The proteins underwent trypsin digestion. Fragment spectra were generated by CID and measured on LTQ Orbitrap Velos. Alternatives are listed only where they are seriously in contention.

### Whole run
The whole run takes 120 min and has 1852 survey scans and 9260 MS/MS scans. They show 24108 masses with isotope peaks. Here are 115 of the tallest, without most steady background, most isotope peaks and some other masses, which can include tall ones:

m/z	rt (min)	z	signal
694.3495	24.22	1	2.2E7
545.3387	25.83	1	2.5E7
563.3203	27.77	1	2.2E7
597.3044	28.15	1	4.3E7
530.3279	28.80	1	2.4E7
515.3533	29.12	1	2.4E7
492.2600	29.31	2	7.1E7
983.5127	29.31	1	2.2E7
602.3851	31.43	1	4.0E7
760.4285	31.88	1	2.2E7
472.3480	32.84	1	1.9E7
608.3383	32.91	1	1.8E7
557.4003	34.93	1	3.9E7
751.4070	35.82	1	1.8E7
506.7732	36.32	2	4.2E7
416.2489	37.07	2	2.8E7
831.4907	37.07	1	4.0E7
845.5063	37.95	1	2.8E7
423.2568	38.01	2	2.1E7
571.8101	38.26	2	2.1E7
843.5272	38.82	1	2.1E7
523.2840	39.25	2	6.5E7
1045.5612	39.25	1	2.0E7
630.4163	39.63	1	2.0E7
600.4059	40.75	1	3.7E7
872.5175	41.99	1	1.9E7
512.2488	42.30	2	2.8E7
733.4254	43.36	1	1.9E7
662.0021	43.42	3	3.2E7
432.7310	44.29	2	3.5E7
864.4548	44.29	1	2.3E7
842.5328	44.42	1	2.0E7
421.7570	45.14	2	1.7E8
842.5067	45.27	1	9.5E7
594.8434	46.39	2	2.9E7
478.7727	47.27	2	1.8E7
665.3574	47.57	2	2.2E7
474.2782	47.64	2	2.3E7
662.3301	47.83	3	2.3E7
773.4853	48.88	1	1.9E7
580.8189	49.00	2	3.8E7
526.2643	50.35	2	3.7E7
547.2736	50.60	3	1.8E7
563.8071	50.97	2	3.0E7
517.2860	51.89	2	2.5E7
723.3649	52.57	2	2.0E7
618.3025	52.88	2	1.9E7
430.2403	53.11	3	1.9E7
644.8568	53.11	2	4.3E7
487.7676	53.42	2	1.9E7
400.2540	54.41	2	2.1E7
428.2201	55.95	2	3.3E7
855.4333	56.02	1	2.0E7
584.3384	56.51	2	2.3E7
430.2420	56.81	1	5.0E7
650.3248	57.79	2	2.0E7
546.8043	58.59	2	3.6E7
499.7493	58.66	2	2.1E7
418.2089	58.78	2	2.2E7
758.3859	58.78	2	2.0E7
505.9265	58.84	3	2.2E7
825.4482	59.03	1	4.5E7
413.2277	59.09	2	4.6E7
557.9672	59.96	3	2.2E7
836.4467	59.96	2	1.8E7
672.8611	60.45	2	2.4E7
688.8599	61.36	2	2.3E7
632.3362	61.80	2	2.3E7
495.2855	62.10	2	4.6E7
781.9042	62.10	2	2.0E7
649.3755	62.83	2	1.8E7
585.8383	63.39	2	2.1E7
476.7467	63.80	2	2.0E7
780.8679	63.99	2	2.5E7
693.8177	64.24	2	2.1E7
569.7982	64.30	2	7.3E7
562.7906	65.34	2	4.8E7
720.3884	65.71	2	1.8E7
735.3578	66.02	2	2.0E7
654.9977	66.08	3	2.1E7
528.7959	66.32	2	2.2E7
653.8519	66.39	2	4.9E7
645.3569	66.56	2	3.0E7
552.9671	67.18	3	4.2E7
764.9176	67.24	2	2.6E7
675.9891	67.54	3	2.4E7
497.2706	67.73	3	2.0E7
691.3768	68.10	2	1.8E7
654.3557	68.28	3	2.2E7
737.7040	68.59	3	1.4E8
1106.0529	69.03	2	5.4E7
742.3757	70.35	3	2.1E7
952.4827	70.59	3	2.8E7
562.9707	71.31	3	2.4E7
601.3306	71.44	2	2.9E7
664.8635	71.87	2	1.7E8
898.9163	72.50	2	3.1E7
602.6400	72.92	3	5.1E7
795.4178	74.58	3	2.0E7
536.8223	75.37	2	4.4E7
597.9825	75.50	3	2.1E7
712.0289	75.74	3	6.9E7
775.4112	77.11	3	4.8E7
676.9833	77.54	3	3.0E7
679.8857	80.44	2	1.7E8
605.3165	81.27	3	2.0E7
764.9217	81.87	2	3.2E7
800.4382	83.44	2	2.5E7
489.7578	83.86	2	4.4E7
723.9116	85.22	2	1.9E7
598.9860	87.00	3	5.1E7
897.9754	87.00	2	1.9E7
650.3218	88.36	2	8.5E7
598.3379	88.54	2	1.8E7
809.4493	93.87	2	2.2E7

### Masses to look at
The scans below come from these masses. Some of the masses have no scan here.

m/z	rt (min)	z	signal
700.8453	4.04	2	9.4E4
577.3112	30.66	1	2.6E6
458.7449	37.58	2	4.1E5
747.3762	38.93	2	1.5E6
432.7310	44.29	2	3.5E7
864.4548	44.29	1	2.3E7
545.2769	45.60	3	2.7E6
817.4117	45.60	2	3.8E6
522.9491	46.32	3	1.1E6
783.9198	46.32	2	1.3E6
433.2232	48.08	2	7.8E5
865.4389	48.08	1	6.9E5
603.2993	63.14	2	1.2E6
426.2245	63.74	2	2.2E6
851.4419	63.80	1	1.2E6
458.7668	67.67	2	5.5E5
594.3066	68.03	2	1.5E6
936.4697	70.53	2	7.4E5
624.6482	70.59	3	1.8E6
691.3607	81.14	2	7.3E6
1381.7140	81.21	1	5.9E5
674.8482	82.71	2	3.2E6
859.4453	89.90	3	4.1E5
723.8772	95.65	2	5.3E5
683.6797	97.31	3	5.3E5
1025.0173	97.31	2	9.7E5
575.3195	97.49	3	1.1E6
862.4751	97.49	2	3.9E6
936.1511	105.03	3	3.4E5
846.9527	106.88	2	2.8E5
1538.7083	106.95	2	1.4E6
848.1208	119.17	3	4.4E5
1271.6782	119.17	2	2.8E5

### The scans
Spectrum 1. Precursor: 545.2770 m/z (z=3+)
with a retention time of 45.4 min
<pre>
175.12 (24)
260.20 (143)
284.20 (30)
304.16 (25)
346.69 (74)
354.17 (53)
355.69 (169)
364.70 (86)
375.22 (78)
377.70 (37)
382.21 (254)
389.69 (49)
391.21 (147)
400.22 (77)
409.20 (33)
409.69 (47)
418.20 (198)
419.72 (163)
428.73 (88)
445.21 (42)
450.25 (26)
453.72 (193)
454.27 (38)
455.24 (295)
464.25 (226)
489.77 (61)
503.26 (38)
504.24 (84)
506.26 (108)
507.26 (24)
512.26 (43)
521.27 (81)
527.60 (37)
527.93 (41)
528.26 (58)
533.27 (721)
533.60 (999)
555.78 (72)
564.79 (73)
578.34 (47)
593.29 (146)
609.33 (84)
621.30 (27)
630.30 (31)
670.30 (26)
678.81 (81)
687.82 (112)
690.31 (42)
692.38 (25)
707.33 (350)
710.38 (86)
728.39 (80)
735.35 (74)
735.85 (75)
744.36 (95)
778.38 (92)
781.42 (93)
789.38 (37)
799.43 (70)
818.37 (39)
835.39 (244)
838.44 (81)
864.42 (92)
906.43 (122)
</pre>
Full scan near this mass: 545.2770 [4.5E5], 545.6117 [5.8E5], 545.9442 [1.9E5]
Suggested sequence: EGVKNVTAGANSMDIK
Certainty: 99%
Other possibilities: nothing close
Fragment matches:
- y2, 260.20
- y6++, 354.17
- b7-H2O++, 355.69
- b7++, 364.70
- y3, 375.22
- y7++, 389.69
- b8-H2O++, 391.21
- b8++, 400.22
- y8-H2O++, 409.20
- y8-NH3++, 409.69
- y8++, 418.20
- b9-H2O++, 419.72
- b9++, 428.73
- y9-NH3++, 445.21
- y9++, 453.72
- b10-H2O++, 455.24
- b10++, 464.25
- y10++, 504.24
- y4, 506.26
- b11-H2O++, 512.26
- b11++, 521.27
- b12-H2O++, 555.78
- b12++, 564.79
- y5, 593.29
- b6-H2O, 609.33
- b13-H2O++, 621.30
- b13++, 630.30
- b14-H2O++, 678.81
- b14++, 687.82
- y6-NH3, 690.31
- y6, 707.33
- b7-H2O, 710.38
- b7, 728.39
- b15-H2O++, 735.35
- b15-H2O++ isotope, 735.85
- b15++, 744.36
- y7, 778.38
- b8-H2O, 781.42
- b8, 799.43
- y8-NH3, 818.37
- y8, 835.39
- b9-H2O, 838.44
- y9, 906.43

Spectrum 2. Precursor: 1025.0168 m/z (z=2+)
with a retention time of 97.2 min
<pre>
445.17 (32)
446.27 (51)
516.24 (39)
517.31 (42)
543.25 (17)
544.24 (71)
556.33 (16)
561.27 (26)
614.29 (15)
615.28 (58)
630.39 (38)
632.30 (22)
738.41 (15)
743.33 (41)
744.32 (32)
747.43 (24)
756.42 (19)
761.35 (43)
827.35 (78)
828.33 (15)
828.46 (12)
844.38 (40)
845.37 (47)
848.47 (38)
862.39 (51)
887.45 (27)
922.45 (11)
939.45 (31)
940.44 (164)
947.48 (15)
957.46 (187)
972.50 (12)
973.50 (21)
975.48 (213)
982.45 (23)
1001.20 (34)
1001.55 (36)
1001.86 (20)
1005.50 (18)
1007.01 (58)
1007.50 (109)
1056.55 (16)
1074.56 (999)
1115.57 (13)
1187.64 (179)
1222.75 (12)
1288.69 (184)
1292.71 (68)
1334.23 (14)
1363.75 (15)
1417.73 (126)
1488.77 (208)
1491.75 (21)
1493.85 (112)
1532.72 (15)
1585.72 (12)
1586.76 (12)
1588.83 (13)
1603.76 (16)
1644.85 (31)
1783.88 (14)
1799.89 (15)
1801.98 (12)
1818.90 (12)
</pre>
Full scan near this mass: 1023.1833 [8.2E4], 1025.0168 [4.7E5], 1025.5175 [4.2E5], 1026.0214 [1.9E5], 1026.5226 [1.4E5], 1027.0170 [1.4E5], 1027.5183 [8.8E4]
Suggested sequence: QFEGVAETLPESMLATLGR
Certainty: 99%
Other possibilities: nothing close
Fragment matches:
- b4-NH3, 445.17
- y4, 446.27
- y5, 517.31
- b5-H2O, 543.25
- b5-NH3, 544.24
- b5, 561.27
- b6-H2O, 614.29
- b6-NH3, 615.28
- y6, 630.39
- b6, 632.30
- b7-H2O, 743.33
- b7-NH3, 744.32
- b7, 761.35
- b8-H2O, 844.38
- b8-NH3, 845.37
- y8, 848.47
- b8, 862.39
- y17++, 887.45
- a9, 947.48
- b9-H2O, 957.46
- b9, 975.48
- y10-H2O, 1056.55
- y10, 1074.56
- y11, 1187.64
- y12, 1288.69
- y13, 1417.73
- y14, 1488.77
- b14, 1532.72
- b15, 1603.76
- y16, 1644.85
- b17-H2O, 1799.89

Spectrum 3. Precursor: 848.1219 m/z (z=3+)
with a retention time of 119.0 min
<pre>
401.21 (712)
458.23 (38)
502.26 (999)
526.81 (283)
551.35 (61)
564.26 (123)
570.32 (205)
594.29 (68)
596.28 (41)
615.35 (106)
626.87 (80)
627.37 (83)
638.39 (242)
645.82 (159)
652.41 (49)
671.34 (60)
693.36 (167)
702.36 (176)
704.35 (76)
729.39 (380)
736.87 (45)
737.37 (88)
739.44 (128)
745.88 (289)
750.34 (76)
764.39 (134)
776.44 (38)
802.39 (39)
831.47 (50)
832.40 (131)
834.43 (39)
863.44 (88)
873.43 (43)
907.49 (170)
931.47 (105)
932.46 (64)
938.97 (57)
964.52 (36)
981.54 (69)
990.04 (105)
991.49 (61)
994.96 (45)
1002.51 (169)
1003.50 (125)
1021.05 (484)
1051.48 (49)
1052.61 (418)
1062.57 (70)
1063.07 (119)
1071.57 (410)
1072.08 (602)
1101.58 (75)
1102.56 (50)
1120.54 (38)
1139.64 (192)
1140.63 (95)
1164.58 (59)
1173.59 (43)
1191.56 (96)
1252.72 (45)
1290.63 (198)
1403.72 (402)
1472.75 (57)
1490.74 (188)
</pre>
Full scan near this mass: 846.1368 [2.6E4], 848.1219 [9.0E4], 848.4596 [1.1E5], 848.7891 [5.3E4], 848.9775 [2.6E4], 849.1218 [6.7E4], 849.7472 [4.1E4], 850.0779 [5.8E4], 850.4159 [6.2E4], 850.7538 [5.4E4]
Suggested sequence: ALDTYWLQEAVLSPLLNITPER
Certainty: 99%
Other possibilities: nothing close
Fragment matches:
- y3, 401.21
- y4, 502.26
- y9++, 526.81
- internal PLLNI, 551.35
- b5, 564.26
- y10++, 570.32
- y5, 615.35
- y11++, 626.87
- y11++ isotope, 627.37
- internal PLLNIT, 652.41
- y6, 729.39
- b6, 750.34
- y14++, 776.44
- y15-H2O++, 831.47
- b7, 863.44
- y17-NH3++, 981.54
- y17++, 990.04
- b8, 991.49
- y9, 1052.61
- y18-H2O++, 1062.57
- y18-NH3++, 1063.07
- y18++, 1071.57
- y18++ isotope, 1072.08
- b9, 1120.54
- y10, 1139.64
- b10, 1191.56
- y11, 1252.72
- b11, 1290.63
- b12, 1403.72
- b13-H2O, 1472.75
- b13, 1490.74

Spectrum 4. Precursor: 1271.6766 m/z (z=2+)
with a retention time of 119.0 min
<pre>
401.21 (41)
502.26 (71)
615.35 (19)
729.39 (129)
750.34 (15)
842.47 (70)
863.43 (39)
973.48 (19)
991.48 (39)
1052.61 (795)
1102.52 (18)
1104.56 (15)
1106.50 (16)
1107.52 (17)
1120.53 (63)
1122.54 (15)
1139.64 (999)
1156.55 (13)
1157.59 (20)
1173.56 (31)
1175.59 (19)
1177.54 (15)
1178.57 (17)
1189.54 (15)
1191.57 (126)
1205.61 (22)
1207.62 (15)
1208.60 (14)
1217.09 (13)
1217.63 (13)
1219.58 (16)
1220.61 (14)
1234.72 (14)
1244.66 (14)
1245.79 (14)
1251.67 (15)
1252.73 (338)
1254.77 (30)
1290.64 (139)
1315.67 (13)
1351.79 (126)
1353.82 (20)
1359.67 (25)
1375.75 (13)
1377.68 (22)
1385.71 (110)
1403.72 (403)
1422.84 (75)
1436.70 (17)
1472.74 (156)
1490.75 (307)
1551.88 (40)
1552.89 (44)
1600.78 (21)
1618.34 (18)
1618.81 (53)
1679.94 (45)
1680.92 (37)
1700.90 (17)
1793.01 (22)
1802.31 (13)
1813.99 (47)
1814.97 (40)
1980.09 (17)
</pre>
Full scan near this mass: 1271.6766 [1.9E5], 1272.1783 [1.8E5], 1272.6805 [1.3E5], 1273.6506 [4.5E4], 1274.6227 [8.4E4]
Same neutral mass as scan 3, at another charge and at about the same time. Shared peaks include scan 3's b13, y3, y4, y5, y6, y9, y10 and y11.
Suggested sequence: ALDTYWLQEAVLSPLLNITPER
Certainty: 99%
Other possibilities: nothing close
Fragment matches:
- y3, 401.21
- y4, 502.26
- y5, 615.35
- y6, 729.39
- b6, 750.34
- y7, 842.47
- b7, 863.43
- b8-H2O, 973.48
- b8, 991.48
- y9, 1052.61
- b9-H2O, 1102.52
- b9, 1120.53
- y10, 1139.64
- b10-H2O, 1173.56
- b10, 1191.57
- y11-H2O, 1234.72
- y11, 1252.73
- b11, 1290.64
- y12, 1351.79
- b12-H2O, 1385.71
- b12, 1403.72
- y13, 1422.84
- b13-H2O, 1472.74
- b13, 1490.75
- y14, 1551.88
- y14 isotope, 1552.89
- y15, 1679.94
- b15, 1700.90
- y16, 1793.01
- b16, 1813.99

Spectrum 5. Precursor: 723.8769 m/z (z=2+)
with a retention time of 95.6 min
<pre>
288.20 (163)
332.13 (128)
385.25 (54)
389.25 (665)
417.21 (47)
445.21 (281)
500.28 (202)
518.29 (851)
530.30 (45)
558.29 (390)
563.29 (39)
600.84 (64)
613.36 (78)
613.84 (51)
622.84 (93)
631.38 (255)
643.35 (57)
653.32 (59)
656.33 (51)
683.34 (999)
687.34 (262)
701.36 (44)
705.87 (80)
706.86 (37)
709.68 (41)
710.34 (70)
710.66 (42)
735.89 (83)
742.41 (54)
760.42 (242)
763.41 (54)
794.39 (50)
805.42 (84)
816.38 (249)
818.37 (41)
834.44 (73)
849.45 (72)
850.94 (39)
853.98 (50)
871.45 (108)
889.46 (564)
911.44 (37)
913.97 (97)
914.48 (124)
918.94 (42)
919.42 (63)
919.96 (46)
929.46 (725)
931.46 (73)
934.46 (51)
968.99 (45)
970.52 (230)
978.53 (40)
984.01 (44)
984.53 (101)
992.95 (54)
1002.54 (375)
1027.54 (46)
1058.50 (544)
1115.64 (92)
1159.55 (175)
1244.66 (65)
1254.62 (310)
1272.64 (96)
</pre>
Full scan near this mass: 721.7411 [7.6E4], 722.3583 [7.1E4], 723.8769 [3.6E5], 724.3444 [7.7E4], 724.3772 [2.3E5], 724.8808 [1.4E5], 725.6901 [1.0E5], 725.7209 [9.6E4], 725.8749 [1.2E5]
Suggested sequence: AMEIIEELETIR
Certainty: 99%
Other possibilities: nothing close
Fragment matches:
- y2, 288.20
- b3, 332.13
- y3, 389.25
- a4, 417.21
- b4, 445.21
- y4-H2O, 500.28
- y4, 518.29
- a5, 530.30
- b5, 558.29
- y10-H2O++, 613.84
- y10++, 622.84
- y5, 631.38
- b6, 687.34
- y6-H2O, 742.41
- y6, 760.42
- b7, 816.38
- y7-H2O, 871.45
- y7, 889.46
- b8, 929.46
- y8-H2O, 984.53
- y8, 1002.54
- b9, 1058.50
- y9, 1115.64
- b10, 1159.55
- y10, 1244.66
- b11-H2O, 1254.62
- b11, 1272.64

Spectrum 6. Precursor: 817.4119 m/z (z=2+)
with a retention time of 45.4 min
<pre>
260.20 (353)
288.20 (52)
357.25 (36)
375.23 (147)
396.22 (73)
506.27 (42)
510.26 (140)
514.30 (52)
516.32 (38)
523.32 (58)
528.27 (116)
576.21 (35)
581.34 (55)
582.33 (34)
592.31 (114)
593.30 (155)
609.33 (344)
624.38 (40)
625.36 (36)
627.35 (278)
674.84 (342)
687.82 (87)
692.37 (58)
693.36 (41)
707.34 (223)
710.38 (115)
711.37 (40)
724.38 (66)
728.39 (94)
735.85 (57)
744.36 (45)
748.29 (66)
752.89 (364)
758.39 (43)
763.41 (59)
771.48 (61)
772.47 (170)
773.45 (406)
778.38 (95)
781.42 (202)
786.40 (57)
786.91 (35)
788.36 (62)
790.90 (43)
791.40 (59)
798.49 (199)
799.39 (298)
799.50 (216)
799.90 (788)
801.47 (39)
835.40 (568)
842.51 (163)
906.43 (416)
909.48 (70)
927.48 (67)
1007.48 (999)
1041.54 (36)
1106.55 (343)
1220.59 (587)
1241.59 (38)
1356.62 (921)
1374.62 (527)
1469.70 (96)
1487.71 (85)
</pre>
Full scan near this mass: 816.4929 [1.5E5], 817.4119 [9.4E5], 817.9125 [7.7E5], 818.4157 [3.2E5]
The same neutral mass as scan 1, in a different charge state and at about the same time. Shared peaks include that scan's b15++, y2, y4, y5, y6, y7, y8 and y9.
Suggested sequence: EGVKNVTAGANSMDIK
Certainty: 99%
Other possibilities: nothing close
Fragment matches:
- y2, 260.20
- b4-H2O, 396.22
- y4, 506.27
- b5-H2O, 510.26
- b5, 528.27
- y5, 593.30
- b6-H2O, 609.33
- b6, 627.35
- y13++, 674.84
- b14++, 687.82
- y6, 707.34
- b7-H2O, 710.38
- b7-NH3, 711.37
- y14++, 724.38
- b7, 728.39
- b15-NH3++, 735.85
- b15++, 744.36
- y15++, 752.89
- y7, 778.38
- b8-H2O, 781.42
- y8, 835.40
- y9, 906.43
- b10-H2O, 909.48
- b10, 927.48
- y10, 1007.48
- y11, 1106.55
- y12, 1220.59
- b13-H2O, 1241.59
- b14-H2O, 1356.62
- b14, 1374.62
- b15-H2O, 1469.70
- b15, 1487.71

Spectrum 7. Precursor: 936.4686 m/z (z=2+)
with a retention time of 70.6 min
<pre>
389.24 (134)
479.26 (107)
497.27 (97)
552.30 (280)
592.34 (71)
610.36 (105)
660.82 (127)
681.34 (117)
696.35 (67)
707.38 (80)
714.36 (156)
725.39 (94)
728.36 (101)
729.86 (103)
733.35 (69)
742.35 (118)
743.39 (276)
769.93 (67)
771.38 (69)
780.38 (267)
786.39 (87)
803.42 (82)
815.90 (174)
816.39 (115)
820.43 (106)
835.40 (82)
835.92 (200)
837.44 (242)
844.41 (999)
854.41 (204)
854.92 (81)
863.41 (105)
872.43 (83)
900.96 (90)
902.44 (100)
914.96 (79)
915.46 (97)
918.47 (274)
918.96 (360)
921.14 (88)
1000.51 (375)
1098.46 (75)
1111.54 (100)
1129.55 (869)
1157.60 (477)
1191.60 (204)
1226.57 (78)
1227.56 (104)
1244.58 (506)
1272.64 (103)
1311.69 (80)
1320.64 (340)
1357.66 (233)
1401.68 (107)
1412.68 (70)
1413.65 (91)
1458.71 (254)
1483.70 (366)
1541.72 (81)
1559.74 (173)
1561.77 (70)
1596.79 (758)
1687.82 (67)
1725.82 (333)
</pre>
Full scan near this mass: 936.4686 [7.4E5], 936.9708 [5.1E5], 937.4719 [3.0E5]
Suggested sequence: AIGATTLDEYRQ[Deamidated]YIEK
Certainty: 99%
Other possibilities: nothing close
Fragment matches:
- y3, 389.24
- b6-H2O, 497.27
- y4, 552.30
- b7-H2O, 610.36
- b12++, 660.82
- y5, 681.34
- y11++, 729.86
- b13-H2O++, 733.35
- b13++, 742.35
- b8, 743.39
- y12-H2O++, 771.38
- y12++, 780.38
- y13++, 815.90
- y14-H2O++, 835.40
- y6, 837.44
- y14++, 844.41
- b15++, 863.41
- b9, 872.43
- y15++, 900.96
- y7, 1000.51
- y8-H2O, 1111.54
- y8, 1129.55
- b11, 1191.60
- y9-H2O, 1226.57
- y9-NH3, 1227.56
- y9, 1244.58
- b12, 1320.64
- y10, 1357.66
- y11, 1458.71
- b13, 1483.70
- y12, 1559.74
- b14, 1596.79
- y14, 1687.82
- b15, 1725.82

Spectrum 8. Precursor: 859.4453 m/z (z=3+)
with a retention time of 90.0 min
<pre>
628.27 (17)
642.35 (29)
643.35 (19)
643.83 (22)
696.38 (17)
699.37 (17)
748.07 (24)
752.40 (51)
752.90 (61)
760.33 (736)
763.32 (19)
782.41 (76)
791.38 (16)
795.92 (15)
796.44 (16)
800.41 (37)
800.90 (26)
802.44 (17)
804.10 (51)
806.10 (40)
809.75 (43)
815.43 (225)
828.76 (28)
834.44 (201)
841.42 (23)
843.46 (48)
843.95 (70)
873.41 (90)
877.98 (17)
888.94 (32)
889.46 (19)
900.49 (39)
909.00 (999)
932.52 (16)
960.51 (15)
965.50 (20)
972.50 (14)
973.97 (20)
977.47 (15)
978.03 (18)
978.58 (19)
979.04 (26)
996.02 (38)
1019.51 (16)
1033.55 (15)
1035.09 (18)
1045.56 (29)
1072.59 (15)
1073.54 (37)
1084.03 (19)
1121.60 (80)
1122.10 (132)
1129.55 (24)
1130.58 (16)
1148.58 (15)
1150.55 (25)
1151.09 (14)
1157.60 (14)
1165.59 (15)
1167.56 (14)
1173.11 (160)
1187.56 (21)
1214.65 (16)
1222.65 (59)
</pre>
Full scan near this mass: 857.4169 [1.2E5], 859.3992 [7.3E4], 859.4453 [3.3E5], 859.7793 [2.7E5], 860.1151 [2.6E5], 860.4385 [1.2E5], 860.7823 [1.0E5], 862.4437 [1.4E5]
Suggested sequence: FSQ[Deamidated]VLKDITDKNISLIPDNVCVGG
Certainty: 80%
Other possibilities: nothing close
Fragment matches:
- b13++, 752.40
- b13++ isotope, 752.90
- y8, 760.33
- b14++, 795.92
- b15-H2O++, 843.46
- b15-NH3++, 843.95
- y9, 873.41
- b16-NH3++, 900.49
- b16++, 909.00
- b9, 1033.55
- y11, 1073.54
- b20++, 1121.60
- b20++ isotope, 1122.10
- b10-H2O, 1130.58
- b10, 1148.58
- b21++, 1173.11
- b22++, 1222.65

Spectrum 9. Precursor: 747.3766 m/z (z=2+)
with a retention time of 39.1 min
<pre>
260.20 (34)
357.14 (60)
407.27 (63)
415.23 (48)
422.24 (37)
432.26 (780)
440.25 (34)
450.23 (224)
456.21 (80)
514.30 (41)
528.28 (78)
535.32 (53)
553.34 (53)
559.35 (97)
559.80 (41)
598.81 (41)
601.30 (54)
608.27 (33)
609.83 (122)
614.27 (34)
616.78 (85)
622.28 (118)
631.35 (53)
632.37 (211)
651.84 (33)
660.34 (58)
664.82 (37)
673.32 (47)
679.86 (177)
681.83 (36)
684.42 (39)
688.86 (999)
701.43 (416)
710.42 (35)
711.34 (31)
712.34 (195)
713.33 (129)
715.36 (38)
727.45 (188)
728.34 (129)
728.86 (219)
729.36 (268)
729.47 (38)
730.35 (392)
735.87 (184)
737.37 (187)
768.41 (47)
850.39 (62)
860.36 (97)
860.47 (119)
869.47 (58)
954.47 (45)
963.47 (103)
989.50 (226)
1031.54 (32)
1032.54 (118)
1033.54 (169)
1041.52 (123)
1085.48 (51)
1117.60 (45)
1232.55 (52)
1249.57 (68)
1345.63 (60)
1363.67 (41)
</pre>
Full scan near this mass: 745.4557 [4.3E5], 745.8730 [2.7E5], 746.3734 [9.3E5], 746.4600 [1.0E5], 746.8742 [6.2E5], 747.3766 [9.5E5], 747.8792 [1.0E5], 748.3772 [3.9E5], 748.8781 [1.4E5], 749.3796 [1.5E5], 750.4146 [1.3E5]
Suggested sequence: DGTTKENNPQFIK via the M+2 peak
Certainty: 99%
Other possibilities: nothing close
Fragment matches:
- y2, 260.20
- b4-H2O, 357.14
- y3, 407.27
- y4, 535.32
- y10-NH3++, 601.30
- b11-NH3++, 608.27
- y10++, 609.83
- b6-H2O, 614.27
- b11++, 616.78
- y5, 632.37
- y11-NH3++, 651.84
- y11++, 660.34
- b12-NH3++, 664.82
- b12++, 673.32
- y12-H2O++, 679.86
- y12++, 688.86
- precursor-H2O++, 737.37
- b8, 860.36
- y7, 860.47
- y8, 989.50
- b10, 1085.48
- y9, 1117.60
- b11, 1232.55
- b12, 1345.63

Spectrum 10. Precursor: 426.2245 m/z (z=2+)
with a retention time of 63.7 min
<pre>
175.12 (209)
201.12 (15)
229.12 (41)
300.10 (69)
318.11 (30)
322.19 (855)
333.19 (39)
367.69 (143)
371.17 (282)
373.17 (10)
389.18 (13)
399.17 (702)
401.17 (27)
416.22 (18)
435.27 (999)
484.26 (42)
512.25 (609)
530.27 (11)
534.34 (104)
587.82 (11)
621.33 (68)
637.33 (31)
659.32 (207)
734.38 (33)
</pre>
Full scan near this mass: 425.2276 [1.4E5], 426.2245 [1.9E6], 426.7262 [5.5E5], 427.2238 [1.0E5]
Suggested sequence: EGMVLFR
Certainty: 99%
Other possibilities: nothing close
Fragment matches:
- y1, 175.12
- b3-H2O, 300.10
- b3, 318.11
- y2, 322.19
- y5++, 333.19
- b4-H2O, 399.17
- y3, 435.27
- b5-H2O, 512.25
- b5, 530.27
- y4, 534.34
- b6-H2O, 659.32

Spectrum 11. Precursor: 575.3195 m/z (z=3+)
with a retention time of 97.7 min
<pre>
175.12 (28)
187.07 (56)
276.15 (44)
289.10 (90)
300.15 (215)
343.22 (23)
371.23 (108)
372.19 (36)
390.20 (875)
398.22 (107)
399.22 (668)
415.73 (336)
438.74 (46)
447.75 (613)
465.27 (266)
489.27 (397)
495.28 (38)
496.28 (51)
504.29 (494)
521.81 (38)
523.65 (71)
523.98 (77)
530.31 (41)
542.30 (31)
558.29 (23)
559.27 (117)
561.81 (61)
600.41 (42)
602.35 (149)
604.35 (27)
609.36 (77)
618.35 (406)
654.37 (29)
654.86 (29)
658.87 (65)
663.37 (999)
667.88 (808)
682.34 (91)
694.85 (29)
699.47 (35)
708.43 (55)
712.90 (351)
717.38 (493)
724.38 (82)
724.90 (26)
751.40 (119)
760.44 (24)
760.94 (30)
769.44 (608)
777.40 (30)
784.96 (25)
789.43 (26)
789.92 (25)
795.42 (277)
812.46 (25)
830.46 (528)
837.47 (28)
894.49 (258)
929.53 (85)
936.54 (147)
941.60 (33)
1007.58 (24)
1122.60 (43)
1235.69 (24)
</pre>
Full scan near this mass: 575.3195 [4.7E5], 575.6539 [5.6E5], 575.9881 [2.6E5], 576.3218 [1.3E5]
Suggested sequence: GELVPDALVIDLVNEK
Certainty: 99%
Other possibilities: nothing close
Fragment matches:
- b2, 187.07
- y2, 276.15
- b3, 300.15
- a4, 371.23
- y3-H2O, 372.19
- y3, 390.20
- b4, 399.22
- y7++, 415.73
- y8++, 465.27
- y4, 489.27
- b5, 496.28
- y9++, 521.81
- y5, 602.35
- internal PDALVI, 609.36
- y12-NH3++, 654.86
- y12++, 663.37
- b7, 682.34
- y13++, 712.90
- y6, 717.38
- y14-H2O++, 760.44
- y14-NH3++, 760.94
- y14++, 769.44
- b8, 795.42
- y7, 830.46
- b9, 894.49
- y8, 929.53
- b10, 1007.58
- b11, 1122.60
- b12, 1235.69

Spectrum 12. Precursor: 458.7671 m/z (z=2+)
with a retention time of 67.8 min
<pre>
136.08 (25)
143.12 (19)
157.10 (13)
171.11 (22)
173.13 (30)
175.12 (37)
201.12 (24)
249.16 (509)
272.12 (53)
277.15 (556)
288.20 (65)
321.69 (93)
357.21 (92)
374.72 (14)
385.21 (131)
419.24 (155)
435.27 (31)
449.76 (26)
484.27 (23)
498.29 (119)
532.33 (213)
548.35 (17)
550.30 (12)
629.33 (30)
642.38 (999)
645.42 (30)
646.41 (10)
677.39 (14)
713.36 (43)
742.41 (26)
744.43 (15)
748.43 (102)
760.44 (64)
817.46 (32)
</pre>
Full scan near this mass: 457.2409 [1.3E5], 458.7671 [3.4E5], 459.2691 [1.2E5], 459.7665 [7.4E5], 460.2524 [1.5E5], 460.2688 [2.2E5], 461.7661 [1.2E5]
Suggested sequence: VGDILMLR
Certainty: 99%
Other possibilities: nothing close
Fragment matches:
- b2, 157.10
- y1, 175.12
- b3, 272.12
- y2, 288.20
- a4, 357.21
- b4, 385.21
- y3, 419.24
- precursor-H2O++, 449.76
- b5, 498.29
- y4, 532.33
- b6, 629.33
- y5, 645.42
- b7, 742.41
- y6, 760.44
- y7, 817.46

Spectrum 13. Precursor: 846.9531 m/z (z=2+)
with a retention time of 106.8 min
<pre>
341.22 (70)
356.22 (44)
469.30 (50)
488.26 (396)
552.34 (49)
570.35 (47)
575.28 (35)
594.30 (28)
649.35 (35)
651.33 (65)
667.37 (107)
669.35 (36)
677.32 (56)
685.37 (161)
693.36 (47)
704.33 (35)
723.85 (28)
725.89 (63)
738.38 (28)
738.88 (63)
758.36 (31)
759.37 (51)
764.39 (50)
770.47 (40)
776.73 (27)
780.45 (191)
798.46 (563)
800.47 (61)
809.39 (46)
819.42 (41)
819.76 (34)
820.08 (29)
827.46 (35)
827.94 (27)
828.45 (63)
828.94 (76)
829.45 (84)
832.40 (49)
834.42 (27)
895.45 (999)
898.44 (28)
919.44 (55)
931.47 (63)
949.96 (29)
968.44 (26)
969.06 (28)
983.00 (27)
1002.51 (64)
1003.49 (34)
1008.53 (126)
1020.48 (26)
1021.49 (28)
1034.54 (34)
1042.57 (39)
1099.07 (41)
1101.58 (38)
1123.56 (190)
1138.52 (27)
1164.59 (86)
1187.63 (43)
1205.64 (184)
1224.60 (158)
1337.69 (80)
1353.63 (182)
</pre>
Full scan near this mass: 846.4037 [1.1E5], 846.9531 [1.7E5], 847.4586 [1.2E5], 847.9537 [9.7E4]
Suggested sequence: ELILTDLPFYPLCR
Certainty: 99%
Other possibilities: nothing close
Fragment matches:
- b3, 356.22
- b4, 469.30
- y4, 488.26
- b5-H2O, 552.34
- b5, 570.35
- y5, 651.33
- b6-H2O, 667.37
- y11++, 669.35
- b6, 685.37
- y12++, 725.89
- b7-H2O, 780.45
- b7, 798.46
- y7, 895.45
- y8, 1008.53
- b9, 1042.57
- y9, 1123.56
- b10-H2O, 1187.63
- b10, 1205.64
- y10, 1224.60
- y11, 1337.69

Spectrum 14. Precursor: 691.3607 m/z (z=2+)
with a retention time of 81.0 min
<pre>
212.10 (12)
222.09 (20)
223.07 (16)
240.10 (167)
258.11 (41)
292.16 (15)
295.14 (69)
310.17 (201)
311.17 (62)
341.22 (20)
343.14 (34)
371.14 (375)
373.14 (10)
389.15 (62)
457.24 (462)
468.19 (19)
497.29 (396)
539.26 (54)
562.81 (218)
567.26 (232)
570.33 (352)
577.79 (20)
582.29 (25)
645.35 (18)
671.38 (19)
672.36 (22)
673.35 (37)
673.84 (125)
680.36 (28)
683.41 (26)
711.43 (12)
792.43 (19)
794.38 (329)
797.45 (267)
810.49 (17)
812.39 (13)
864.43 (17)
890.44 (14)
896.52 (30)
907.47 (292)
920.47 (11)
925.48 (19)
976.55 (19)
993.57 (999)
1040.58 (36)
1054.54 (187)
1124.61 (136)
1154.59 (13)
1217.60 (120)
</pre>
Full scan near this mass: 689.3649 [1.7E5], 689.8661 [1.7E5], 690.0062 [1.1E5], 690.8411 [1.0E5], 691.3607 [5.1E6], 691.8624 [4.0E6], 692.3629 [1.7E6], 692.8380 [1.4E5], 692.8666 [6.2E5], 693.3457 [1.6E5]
Suggested sequence: EQMPVNILFYK
Certainty: 99%
Other possibilities: nothing close
Fragment matches:
- b2-H2O, 240.10
- b2, 258.11
- y2-H2O, 292.16
- y2, 310.17
- internal PVN, 311.17
- internal NIL, 341.22
- b3-H2O, 371.14
- b3, 389.15
- y3, 457.24
- b4-H2O, 468.19
- y8++, 497.29
- y9++, 562.81
- b5-H2O, 567.26
- y4, 570.33
- y5, 683.41
- b7-H2O, 794.38
- y6, 797.45
- b7, 812.39
- y7, 896.52
- b8-H2O, 907.47
- b8, 925.48
- y8-NH3, 976.55
- y8, 993.57
- b9-H2O, 1054.54
- y9, 1124.61
- b10-H2O, 1217.60

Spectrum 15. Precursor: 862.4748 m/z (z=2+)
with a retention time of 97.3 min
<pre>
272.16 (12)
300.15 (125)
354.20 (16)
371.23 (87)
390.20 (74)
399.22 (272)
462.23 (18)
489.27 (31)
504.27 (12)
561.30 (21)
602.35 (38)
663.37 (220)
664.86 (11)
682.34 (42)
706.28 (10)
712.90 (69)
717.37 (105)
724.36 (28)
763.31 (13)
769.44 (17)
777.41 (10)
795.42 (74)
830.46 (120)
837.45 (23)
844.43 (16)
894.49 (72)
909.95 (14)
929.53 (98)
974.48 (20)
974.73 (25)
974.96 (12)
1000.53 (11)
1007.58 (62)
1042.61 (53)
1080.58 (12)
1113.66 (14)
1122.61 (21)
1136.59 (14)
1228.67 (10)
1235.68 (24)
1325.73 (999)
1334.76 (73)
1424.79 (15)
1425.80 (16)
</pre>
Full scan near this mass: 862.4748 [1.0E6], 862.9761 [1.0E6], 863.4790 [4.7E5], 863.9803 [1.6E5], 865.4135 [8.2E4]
The same neutral mass as scan 11, at another charge and at about the same time. Recurring here: scan 11's y4, y5, y6, y7, y8, y12++, y13++ and y14++.
Suggested sequence: GELVPDALVIDLVNEK
Certainty: 99%
Other possibilities: nothing close
Fragment matches:
- a3, 272.16
- b3, 300.15
- a4, 371.23
- y3, 390.20
- b4, 399.22
- y4, 489.27
- y5, 602.35
- y12++, 663.37
- b7, 682.34
- y13++, 712.90
- y6, 717.37
- y14++, 769.44
- b8-H2O, 777.41
- b8, 795.42
- y7, 830.46
- b9, 894.49
- y8, 929.53
- b10, 1007.58
- y9, 1042.61
- y10, 1113.66
- b11, 1122.61
- y11, 1228.67
- b12, 1235.68
- y12, 1325.73
- b13, 1334.76
- y13, 1424.79
- y13 isotope, 1425.80

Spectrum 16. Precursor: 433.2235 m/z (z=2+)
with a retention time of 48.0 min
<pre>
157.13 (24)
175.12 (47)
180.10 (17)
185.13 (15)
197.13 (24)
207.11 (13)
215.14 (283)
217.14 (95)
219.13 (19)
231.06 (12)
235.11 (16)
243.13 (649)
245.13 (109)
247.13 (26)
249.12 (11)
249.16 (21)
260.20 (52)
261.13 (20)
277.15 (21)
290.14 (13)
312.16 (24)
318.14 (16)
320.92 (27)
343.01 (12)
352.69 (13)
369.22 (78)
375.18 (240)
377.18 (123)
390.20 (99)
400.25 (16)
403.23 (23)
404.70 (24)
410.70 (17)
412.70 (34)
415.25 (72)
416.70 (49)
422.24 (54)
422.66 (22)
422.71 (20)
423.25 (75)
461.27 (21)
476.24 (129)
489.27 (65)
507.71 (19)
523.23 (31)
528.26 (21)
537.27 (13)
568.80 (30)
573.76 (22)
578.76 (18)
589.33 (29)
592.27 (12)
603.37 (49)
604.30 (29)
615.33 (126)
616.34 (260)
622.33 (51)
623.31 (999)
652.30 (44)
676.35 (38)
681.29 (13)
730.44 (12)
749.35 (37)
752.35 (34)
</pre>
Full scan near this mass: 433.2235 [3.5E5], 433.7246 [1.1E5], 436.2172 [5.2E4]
Suggested sequence: IEFVSN[Deamidated]R
Certainty: 99%
Other possibilities: nothing close
Fragment matches:
- y1, 175.12
- a2, 215.14
- b2, 243.13
- y2, 290.14
- y5++, 312.16
- y3, 377.18
- b3, 390.20
- a4, 461.27
- y4, 476.24
- b4, 489.27
- y5, 623.31
- y6, 752.35

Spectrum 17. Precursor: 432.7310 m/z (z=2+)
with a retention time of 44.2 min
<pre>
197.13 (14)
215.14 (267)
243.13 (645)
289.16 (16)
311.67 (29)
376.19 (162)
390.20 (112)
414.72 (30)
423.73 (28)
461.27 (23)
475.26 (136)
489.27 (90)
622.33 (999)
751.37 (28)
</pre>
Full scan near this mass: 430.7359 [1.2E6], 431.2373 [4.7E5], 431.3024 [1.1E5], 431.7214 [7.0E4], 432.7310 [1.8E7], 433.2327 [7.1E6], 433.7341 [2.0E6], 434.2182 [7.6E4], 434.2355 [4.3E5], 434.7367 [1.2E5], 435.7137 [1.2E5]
Compared with scan 16, the neutral mass is about 0.99 Da lighter. Shared peaks include scan 16's b2, b3 and b4. Moved by the same mass, divided by the ion's charge: that scan's y2 to 289.16, y3 to 376.19, y4 to 475.26, y5 to 622.33, y5++ to 311.67.
Suggested sequence: IEFVSNR
Certainty: 99%
Other possibilities: nothing close
Fragment matches:
- a2, 215.14
- b2, 243.13
- y2, 289.16
- y5++, 311.67
- y3, 376.19
- b3, 390.20
- precursor-H2O++, 423.73
- a4, 461.27
- y4, 475.26
- b4, 489.27
- y5, 622.33
- y6, 751.37

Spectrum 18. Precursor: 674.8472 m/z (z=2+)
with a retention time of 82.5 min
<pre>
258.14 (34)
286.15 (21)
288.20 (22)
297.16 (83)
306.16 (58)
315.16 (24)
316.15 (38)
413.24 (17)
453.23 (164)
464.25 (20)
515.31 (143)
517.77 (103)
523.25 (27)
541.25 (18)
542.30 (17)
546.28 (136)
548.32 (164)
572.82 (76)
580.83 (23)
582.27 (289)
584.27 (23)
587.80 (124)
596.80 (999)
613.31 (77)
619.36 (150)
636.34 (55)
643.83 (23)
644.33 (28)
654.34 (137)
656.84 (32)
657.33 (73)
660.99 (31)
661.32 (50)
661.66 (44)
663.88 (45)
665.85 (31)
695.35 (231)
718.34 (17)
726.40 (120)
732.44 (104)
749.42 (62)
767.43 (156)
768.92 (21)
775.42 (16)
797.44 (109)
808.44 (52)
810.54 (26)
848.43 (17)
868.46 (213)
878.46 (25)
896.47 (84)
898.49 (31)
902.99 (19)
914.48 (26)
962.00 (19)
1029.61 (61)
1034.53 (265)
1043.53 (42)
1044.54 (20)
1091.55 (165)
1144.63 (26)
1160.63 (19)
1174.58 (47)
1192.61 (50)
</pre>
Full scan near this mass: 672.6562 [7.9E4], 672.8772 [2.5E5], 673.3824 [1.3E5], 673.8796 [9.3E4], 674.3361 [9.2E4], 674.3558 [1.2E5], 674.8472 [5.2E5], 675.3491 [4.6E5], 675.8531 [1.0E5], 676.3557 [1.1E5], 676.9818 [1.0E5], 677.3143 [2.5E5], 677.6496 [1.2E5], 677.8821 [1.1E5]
Suggested sequence: GVTGPELIEFMR
Certainty: 99%
Other possibilities: nothing close
Fragment matches:
- b3, 258.14
- b4-H2O, 297.16
- y2, 306.16
- b4, 315.16
- y3, 453.23
- y8++, 517.77
- b6-H2O, 523.25
- y9++, 546.28
- y4, 582.27
- y10-H2O++, 587.80
- y10++, 596.80
- b7-H2O, 636.34
- b7, 654.34
- precursor-H2O++, 665.85
- y5, 695.35
- b8-H2O, 749.42
- b8, 767.43
- y6, 808.44
- b9-H2O, 878.46
- b9, 896.47
- y8, 1034.53
- y9, 1091.55
- b11, 1174.58
- y10, 1192.61

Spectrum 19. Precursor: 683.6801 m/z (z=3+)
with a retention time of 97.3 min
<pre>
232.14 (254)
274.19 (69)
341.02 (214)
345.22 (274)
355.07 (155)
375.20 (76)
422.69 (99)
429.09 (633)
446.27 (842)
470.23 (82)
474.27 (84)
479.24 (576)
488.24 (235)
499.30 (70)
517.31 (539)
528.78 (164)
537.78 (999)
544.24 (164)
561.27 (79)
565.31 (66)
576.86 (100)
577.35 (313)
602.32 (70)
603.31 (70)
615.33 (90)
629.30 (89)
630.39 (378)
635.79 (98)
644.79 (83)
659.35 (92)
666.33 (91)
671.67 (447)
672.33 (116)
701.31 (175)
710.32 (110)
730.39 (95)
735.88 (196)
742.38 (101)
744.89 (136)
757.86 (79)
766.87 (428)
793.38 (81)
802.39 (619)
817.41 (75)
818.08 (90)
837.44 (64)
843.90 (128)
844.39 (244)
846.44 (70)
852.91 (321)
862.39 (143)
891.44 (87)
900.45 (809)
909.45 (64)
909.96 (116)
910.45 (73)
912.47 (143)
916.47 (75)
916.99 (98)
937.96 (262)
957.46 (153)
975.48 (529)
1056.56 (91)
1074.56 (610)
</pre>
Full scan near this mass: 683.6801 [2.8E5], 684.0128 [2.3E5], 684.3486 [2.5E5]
The same neutral mass as scan 2, in a different charge state and at about the same time. The peaks in common include scan 2's b5, b8, b9, y4, y5, y6 and y10.
Suggested sequence: QFEGVAETLPESMLATLGR
Certainty: 90%
Other possibilities: nothing close
Fragment matches:
- y2, 232.14
- y3, 345.22
- y4, 446.27
- y5-H2O, 499.30
- y5, 517.31
- y10-H2O++, 528.78
- y10++, 537.78
- b5-NH3, 544.24
- b5, 561.27
- internal PESMLA, 629.30
- y6, 630.39
- y14-H2O++, 735.88
- y14++, 744.89
- b8-H2O, 844.39
- b8, 862.39
- b9-H2O, 957.46
- b9, 975.48
- y10-H2O, 1056.56
- y10, 1074.56

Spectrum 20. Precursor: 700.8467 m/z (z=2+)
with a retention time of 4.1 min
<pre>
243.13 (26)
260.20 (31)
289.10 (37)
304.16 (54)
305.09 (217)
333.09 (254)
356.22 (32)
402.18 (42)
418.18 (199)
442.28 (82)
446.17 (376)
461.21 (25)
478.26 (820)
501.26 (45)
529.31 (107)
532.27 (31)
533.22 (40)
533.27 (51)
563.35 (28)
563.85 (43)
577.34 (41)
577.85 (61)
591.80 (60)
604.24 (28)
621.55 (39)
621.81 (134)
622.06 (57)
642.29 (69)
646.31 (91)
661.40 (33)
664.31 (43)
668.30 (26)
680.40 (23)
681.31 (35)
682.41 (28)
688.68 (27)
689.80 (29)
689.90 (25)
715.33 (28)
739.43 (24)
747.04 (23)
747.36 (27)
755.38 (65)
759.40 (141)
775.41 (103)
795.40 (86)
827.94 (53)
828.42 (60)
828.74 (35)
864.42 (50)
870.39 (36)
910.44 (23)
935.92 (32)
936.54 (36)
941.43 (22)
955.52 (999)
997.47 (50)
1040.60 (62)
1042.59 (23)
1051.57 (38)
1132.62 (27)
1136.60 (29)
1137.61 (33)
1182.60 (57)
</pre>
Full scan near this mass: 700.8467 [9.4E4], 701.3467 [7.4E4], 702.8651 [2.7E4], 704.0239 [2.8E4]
Suggested sequence: unidentified

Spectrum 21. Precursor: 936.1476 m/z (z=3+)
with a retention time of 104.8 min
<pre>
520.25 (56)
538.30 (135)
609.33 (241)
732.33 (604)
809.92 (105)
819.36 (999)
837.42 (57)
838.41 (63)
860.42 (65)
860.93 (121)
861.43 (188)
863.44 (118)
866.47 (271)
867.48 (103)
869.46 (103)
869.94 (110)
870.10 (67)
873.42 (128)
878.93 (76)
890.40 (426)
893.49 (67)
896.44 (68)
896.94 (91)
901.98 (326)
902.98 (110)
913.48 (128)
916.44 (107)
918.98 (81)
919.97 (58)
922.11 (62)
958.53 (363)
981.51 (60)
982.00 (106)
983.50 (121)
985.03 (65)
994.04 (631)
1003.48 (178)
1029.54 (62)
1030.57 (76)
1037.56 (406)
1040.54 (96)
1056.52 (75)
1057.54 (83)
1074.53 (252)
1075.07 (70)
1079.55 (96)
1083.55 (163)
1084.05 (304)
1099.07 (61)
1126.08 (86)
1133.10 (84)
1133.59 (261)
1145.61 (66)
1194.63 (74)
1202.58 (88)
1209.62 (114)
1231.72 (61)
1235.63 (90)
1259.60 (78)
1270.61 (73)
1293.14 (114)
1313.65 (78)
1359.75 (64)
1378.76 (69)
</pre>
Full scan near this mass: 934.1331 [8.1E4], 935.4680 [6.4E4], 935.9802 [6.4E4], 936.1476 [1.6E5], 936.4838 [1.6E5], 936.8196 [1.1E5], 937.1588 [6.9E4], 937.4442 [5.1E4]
Suggested sequence: not identified

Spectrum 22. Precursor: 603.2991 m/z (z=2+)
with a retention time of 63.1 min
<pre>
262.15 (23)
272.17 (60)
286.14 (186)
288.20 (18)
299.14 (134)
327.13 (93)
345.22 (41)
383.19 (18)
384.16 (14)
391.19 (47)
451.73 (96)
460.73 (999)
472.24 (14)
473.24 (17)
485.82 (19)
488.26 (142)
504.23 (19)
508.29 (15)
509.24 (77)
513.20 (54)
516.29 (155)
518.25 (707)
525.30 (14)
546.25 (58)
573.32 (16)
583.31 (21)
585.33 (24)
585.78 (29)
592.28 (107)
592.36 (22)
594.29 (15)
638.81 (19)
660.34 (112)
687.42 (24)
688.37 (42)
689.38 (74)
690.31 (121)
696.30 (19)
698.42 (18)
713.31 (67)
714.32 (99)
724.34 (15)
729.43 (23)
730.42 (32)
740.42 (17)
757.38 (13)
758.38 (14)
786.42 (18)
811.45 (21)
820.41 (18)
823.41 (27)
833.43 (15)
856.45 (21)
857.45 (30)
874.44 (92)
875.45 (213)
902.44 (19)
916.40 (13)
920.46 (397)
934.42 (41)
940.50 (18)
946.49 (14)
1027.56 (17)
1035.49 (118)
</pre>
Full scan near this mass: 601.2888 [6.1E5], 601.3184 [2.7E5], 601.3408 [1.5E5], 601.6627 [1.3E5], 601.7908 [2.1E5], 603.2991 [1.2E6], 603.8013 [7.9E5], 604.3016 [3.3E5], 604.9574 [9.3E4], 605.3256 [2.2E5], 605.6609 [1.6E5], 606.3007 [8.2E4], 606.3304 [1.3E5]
Suggested sequence: GIDPYGSPFPR
Certainty: 99%
Other possibilities: nothing close
Fragment matches:
- y2, 272.17
- b3, 286.14
- b4, 383.19
- y8-H2O++, 451.73
- y8++, 460.73
- y9-H2O++, 509.24
- y4, 516.29
- y9++, 518.25
- b5, 546.25
- precursor-H2O++, 594.29
- y6, 660.34
- b7, 690.31
- y7, 823.41
- y8-H2O, 902.44
- y8, 920.46
- b9, 934.42
- y9, 1035.49

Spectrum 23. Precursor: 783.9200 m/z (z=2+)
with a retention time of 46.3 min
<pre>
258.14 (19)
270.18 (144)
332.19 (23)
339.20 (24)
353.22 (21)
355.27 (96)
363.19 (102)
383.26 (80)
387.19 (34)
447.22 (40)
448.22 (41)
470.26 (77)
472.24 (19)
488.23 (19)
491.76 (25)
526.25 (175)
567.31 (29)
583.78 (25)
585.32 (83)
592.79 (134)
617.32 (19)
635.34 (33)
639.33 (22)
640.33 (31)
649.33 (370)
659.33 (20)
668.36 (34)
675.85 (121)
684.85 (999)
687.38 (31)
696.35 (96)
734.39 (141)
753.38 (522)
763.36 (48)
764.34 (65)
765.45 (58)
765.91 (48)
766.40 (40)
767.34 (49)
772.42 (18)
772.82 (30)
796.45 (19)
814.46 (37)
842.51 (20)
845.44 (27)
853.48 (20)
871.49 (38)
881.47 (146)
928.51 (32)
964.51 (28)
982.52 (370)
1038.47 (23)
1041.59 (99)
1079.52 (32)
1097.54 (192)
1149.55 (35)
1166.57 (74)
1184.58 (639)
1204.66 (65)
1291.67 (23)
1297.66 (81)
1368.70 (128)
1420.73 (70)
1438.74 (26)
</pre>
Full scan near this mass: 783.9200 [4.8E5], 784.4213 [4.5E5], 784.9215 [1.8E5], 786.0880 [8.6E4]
Suggested sequence: VVAISDTKGGIYSEK
Certainty: 99%
Other possibilities: nothing close
Fragment matches:
- y2-H2O, 258.14
- b3, 270.18
- a4, 355.27
- y3, 363.19
- b4, 383.26
- internal AISD, 387.19
- y9++, 491.76
- y4, 526.25
- b6-H2O, 567.31
- y11-H2O++, 583.78
- b6, 585.32
- y11++, 592.79
- y5, 639.33
- y12-H2O++, 640.33
- y12++, 649.33
- b7-H2O, 668.36
- y13-H2O++, 675.85
- y13++, 684.85
- y6, 696.35
- y14++, 734.39
- y7, 753.38
- b8-H2O, 796.45
- b8, 814.46
- b9-H2O, 853.48
- b9, 871.49
- y8, 881.47
- b10, 928.51
- y9-H2O, 964.51
- y9, 982.52
- b11, 1041.59
- y10, 1097.54
- y11-H2O, 1166.57
- y11, 1184.58
- b12, 1204.66
- b13, 1291.67
- y12, 1297.66
- y13, 1368.70
- b14, 1420.73

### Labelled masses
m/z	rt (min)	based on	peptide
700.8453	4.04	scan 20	no label
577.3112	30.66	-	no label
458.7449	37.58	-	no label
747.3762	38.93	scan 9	DGTTKENNPQFIK via the M+2 peak
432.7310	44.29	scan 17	IEFVSNR
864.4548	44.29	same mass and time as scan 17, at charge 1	IEFVSNR
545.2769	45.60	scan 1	EGVKNVTAGANSMDIK
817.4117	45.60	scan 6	EGVKNVTAGANSMDIK
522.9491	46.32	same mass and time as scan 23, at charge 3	VVAISDTKGGIYSEK
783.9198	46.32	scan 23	VVAISDTKGGIYSEK
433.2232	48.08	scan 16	IEFVSN[Deamidated]R
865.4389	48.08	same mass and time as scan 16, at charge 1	IEFVSN[Deamidated]R
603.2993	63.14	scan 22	GIDPYGSPFPR
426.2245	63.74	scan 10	EGMVLFR
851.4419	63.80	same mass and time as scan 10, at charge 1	EGMVLFR
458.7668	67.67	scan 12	VGDILMLR
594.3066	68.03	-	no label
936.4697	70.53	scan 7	AIGATTLDEYRQ[Deamidated]YIEK
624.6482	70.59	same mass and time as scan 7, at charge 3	AIGATTLDEYRQ[Deamidated]YIEK
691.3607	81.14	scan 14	EQMPVNILFYK
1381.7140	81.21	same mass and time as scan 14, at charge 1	EQMPVNILFYK
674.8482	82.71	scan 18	GVTGPELIEFMR
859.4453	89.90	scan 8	FSQ[Deamidated]VLKDITDKNISLIPDNVCVGG (uncertain)
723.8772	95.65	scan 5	AMEIIEELETIR
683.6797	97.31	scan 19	QFEGVAETLPESMLATLGR
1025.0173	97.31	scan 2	QFEGVAETLPESMLATLGR
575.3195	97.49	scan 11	GELVPDALVIDLVNEK
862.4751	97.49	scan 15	GELVPDALVIDLVNEK
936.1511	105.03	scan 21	no label
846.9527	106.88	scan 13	ELILTDLPFYPLCR
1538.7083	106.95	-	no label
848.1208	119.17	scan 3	ALDTYWLQEAVLSPLLNITPER
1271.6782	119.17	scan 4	ALDTYWLQEAVLSPLLNITPER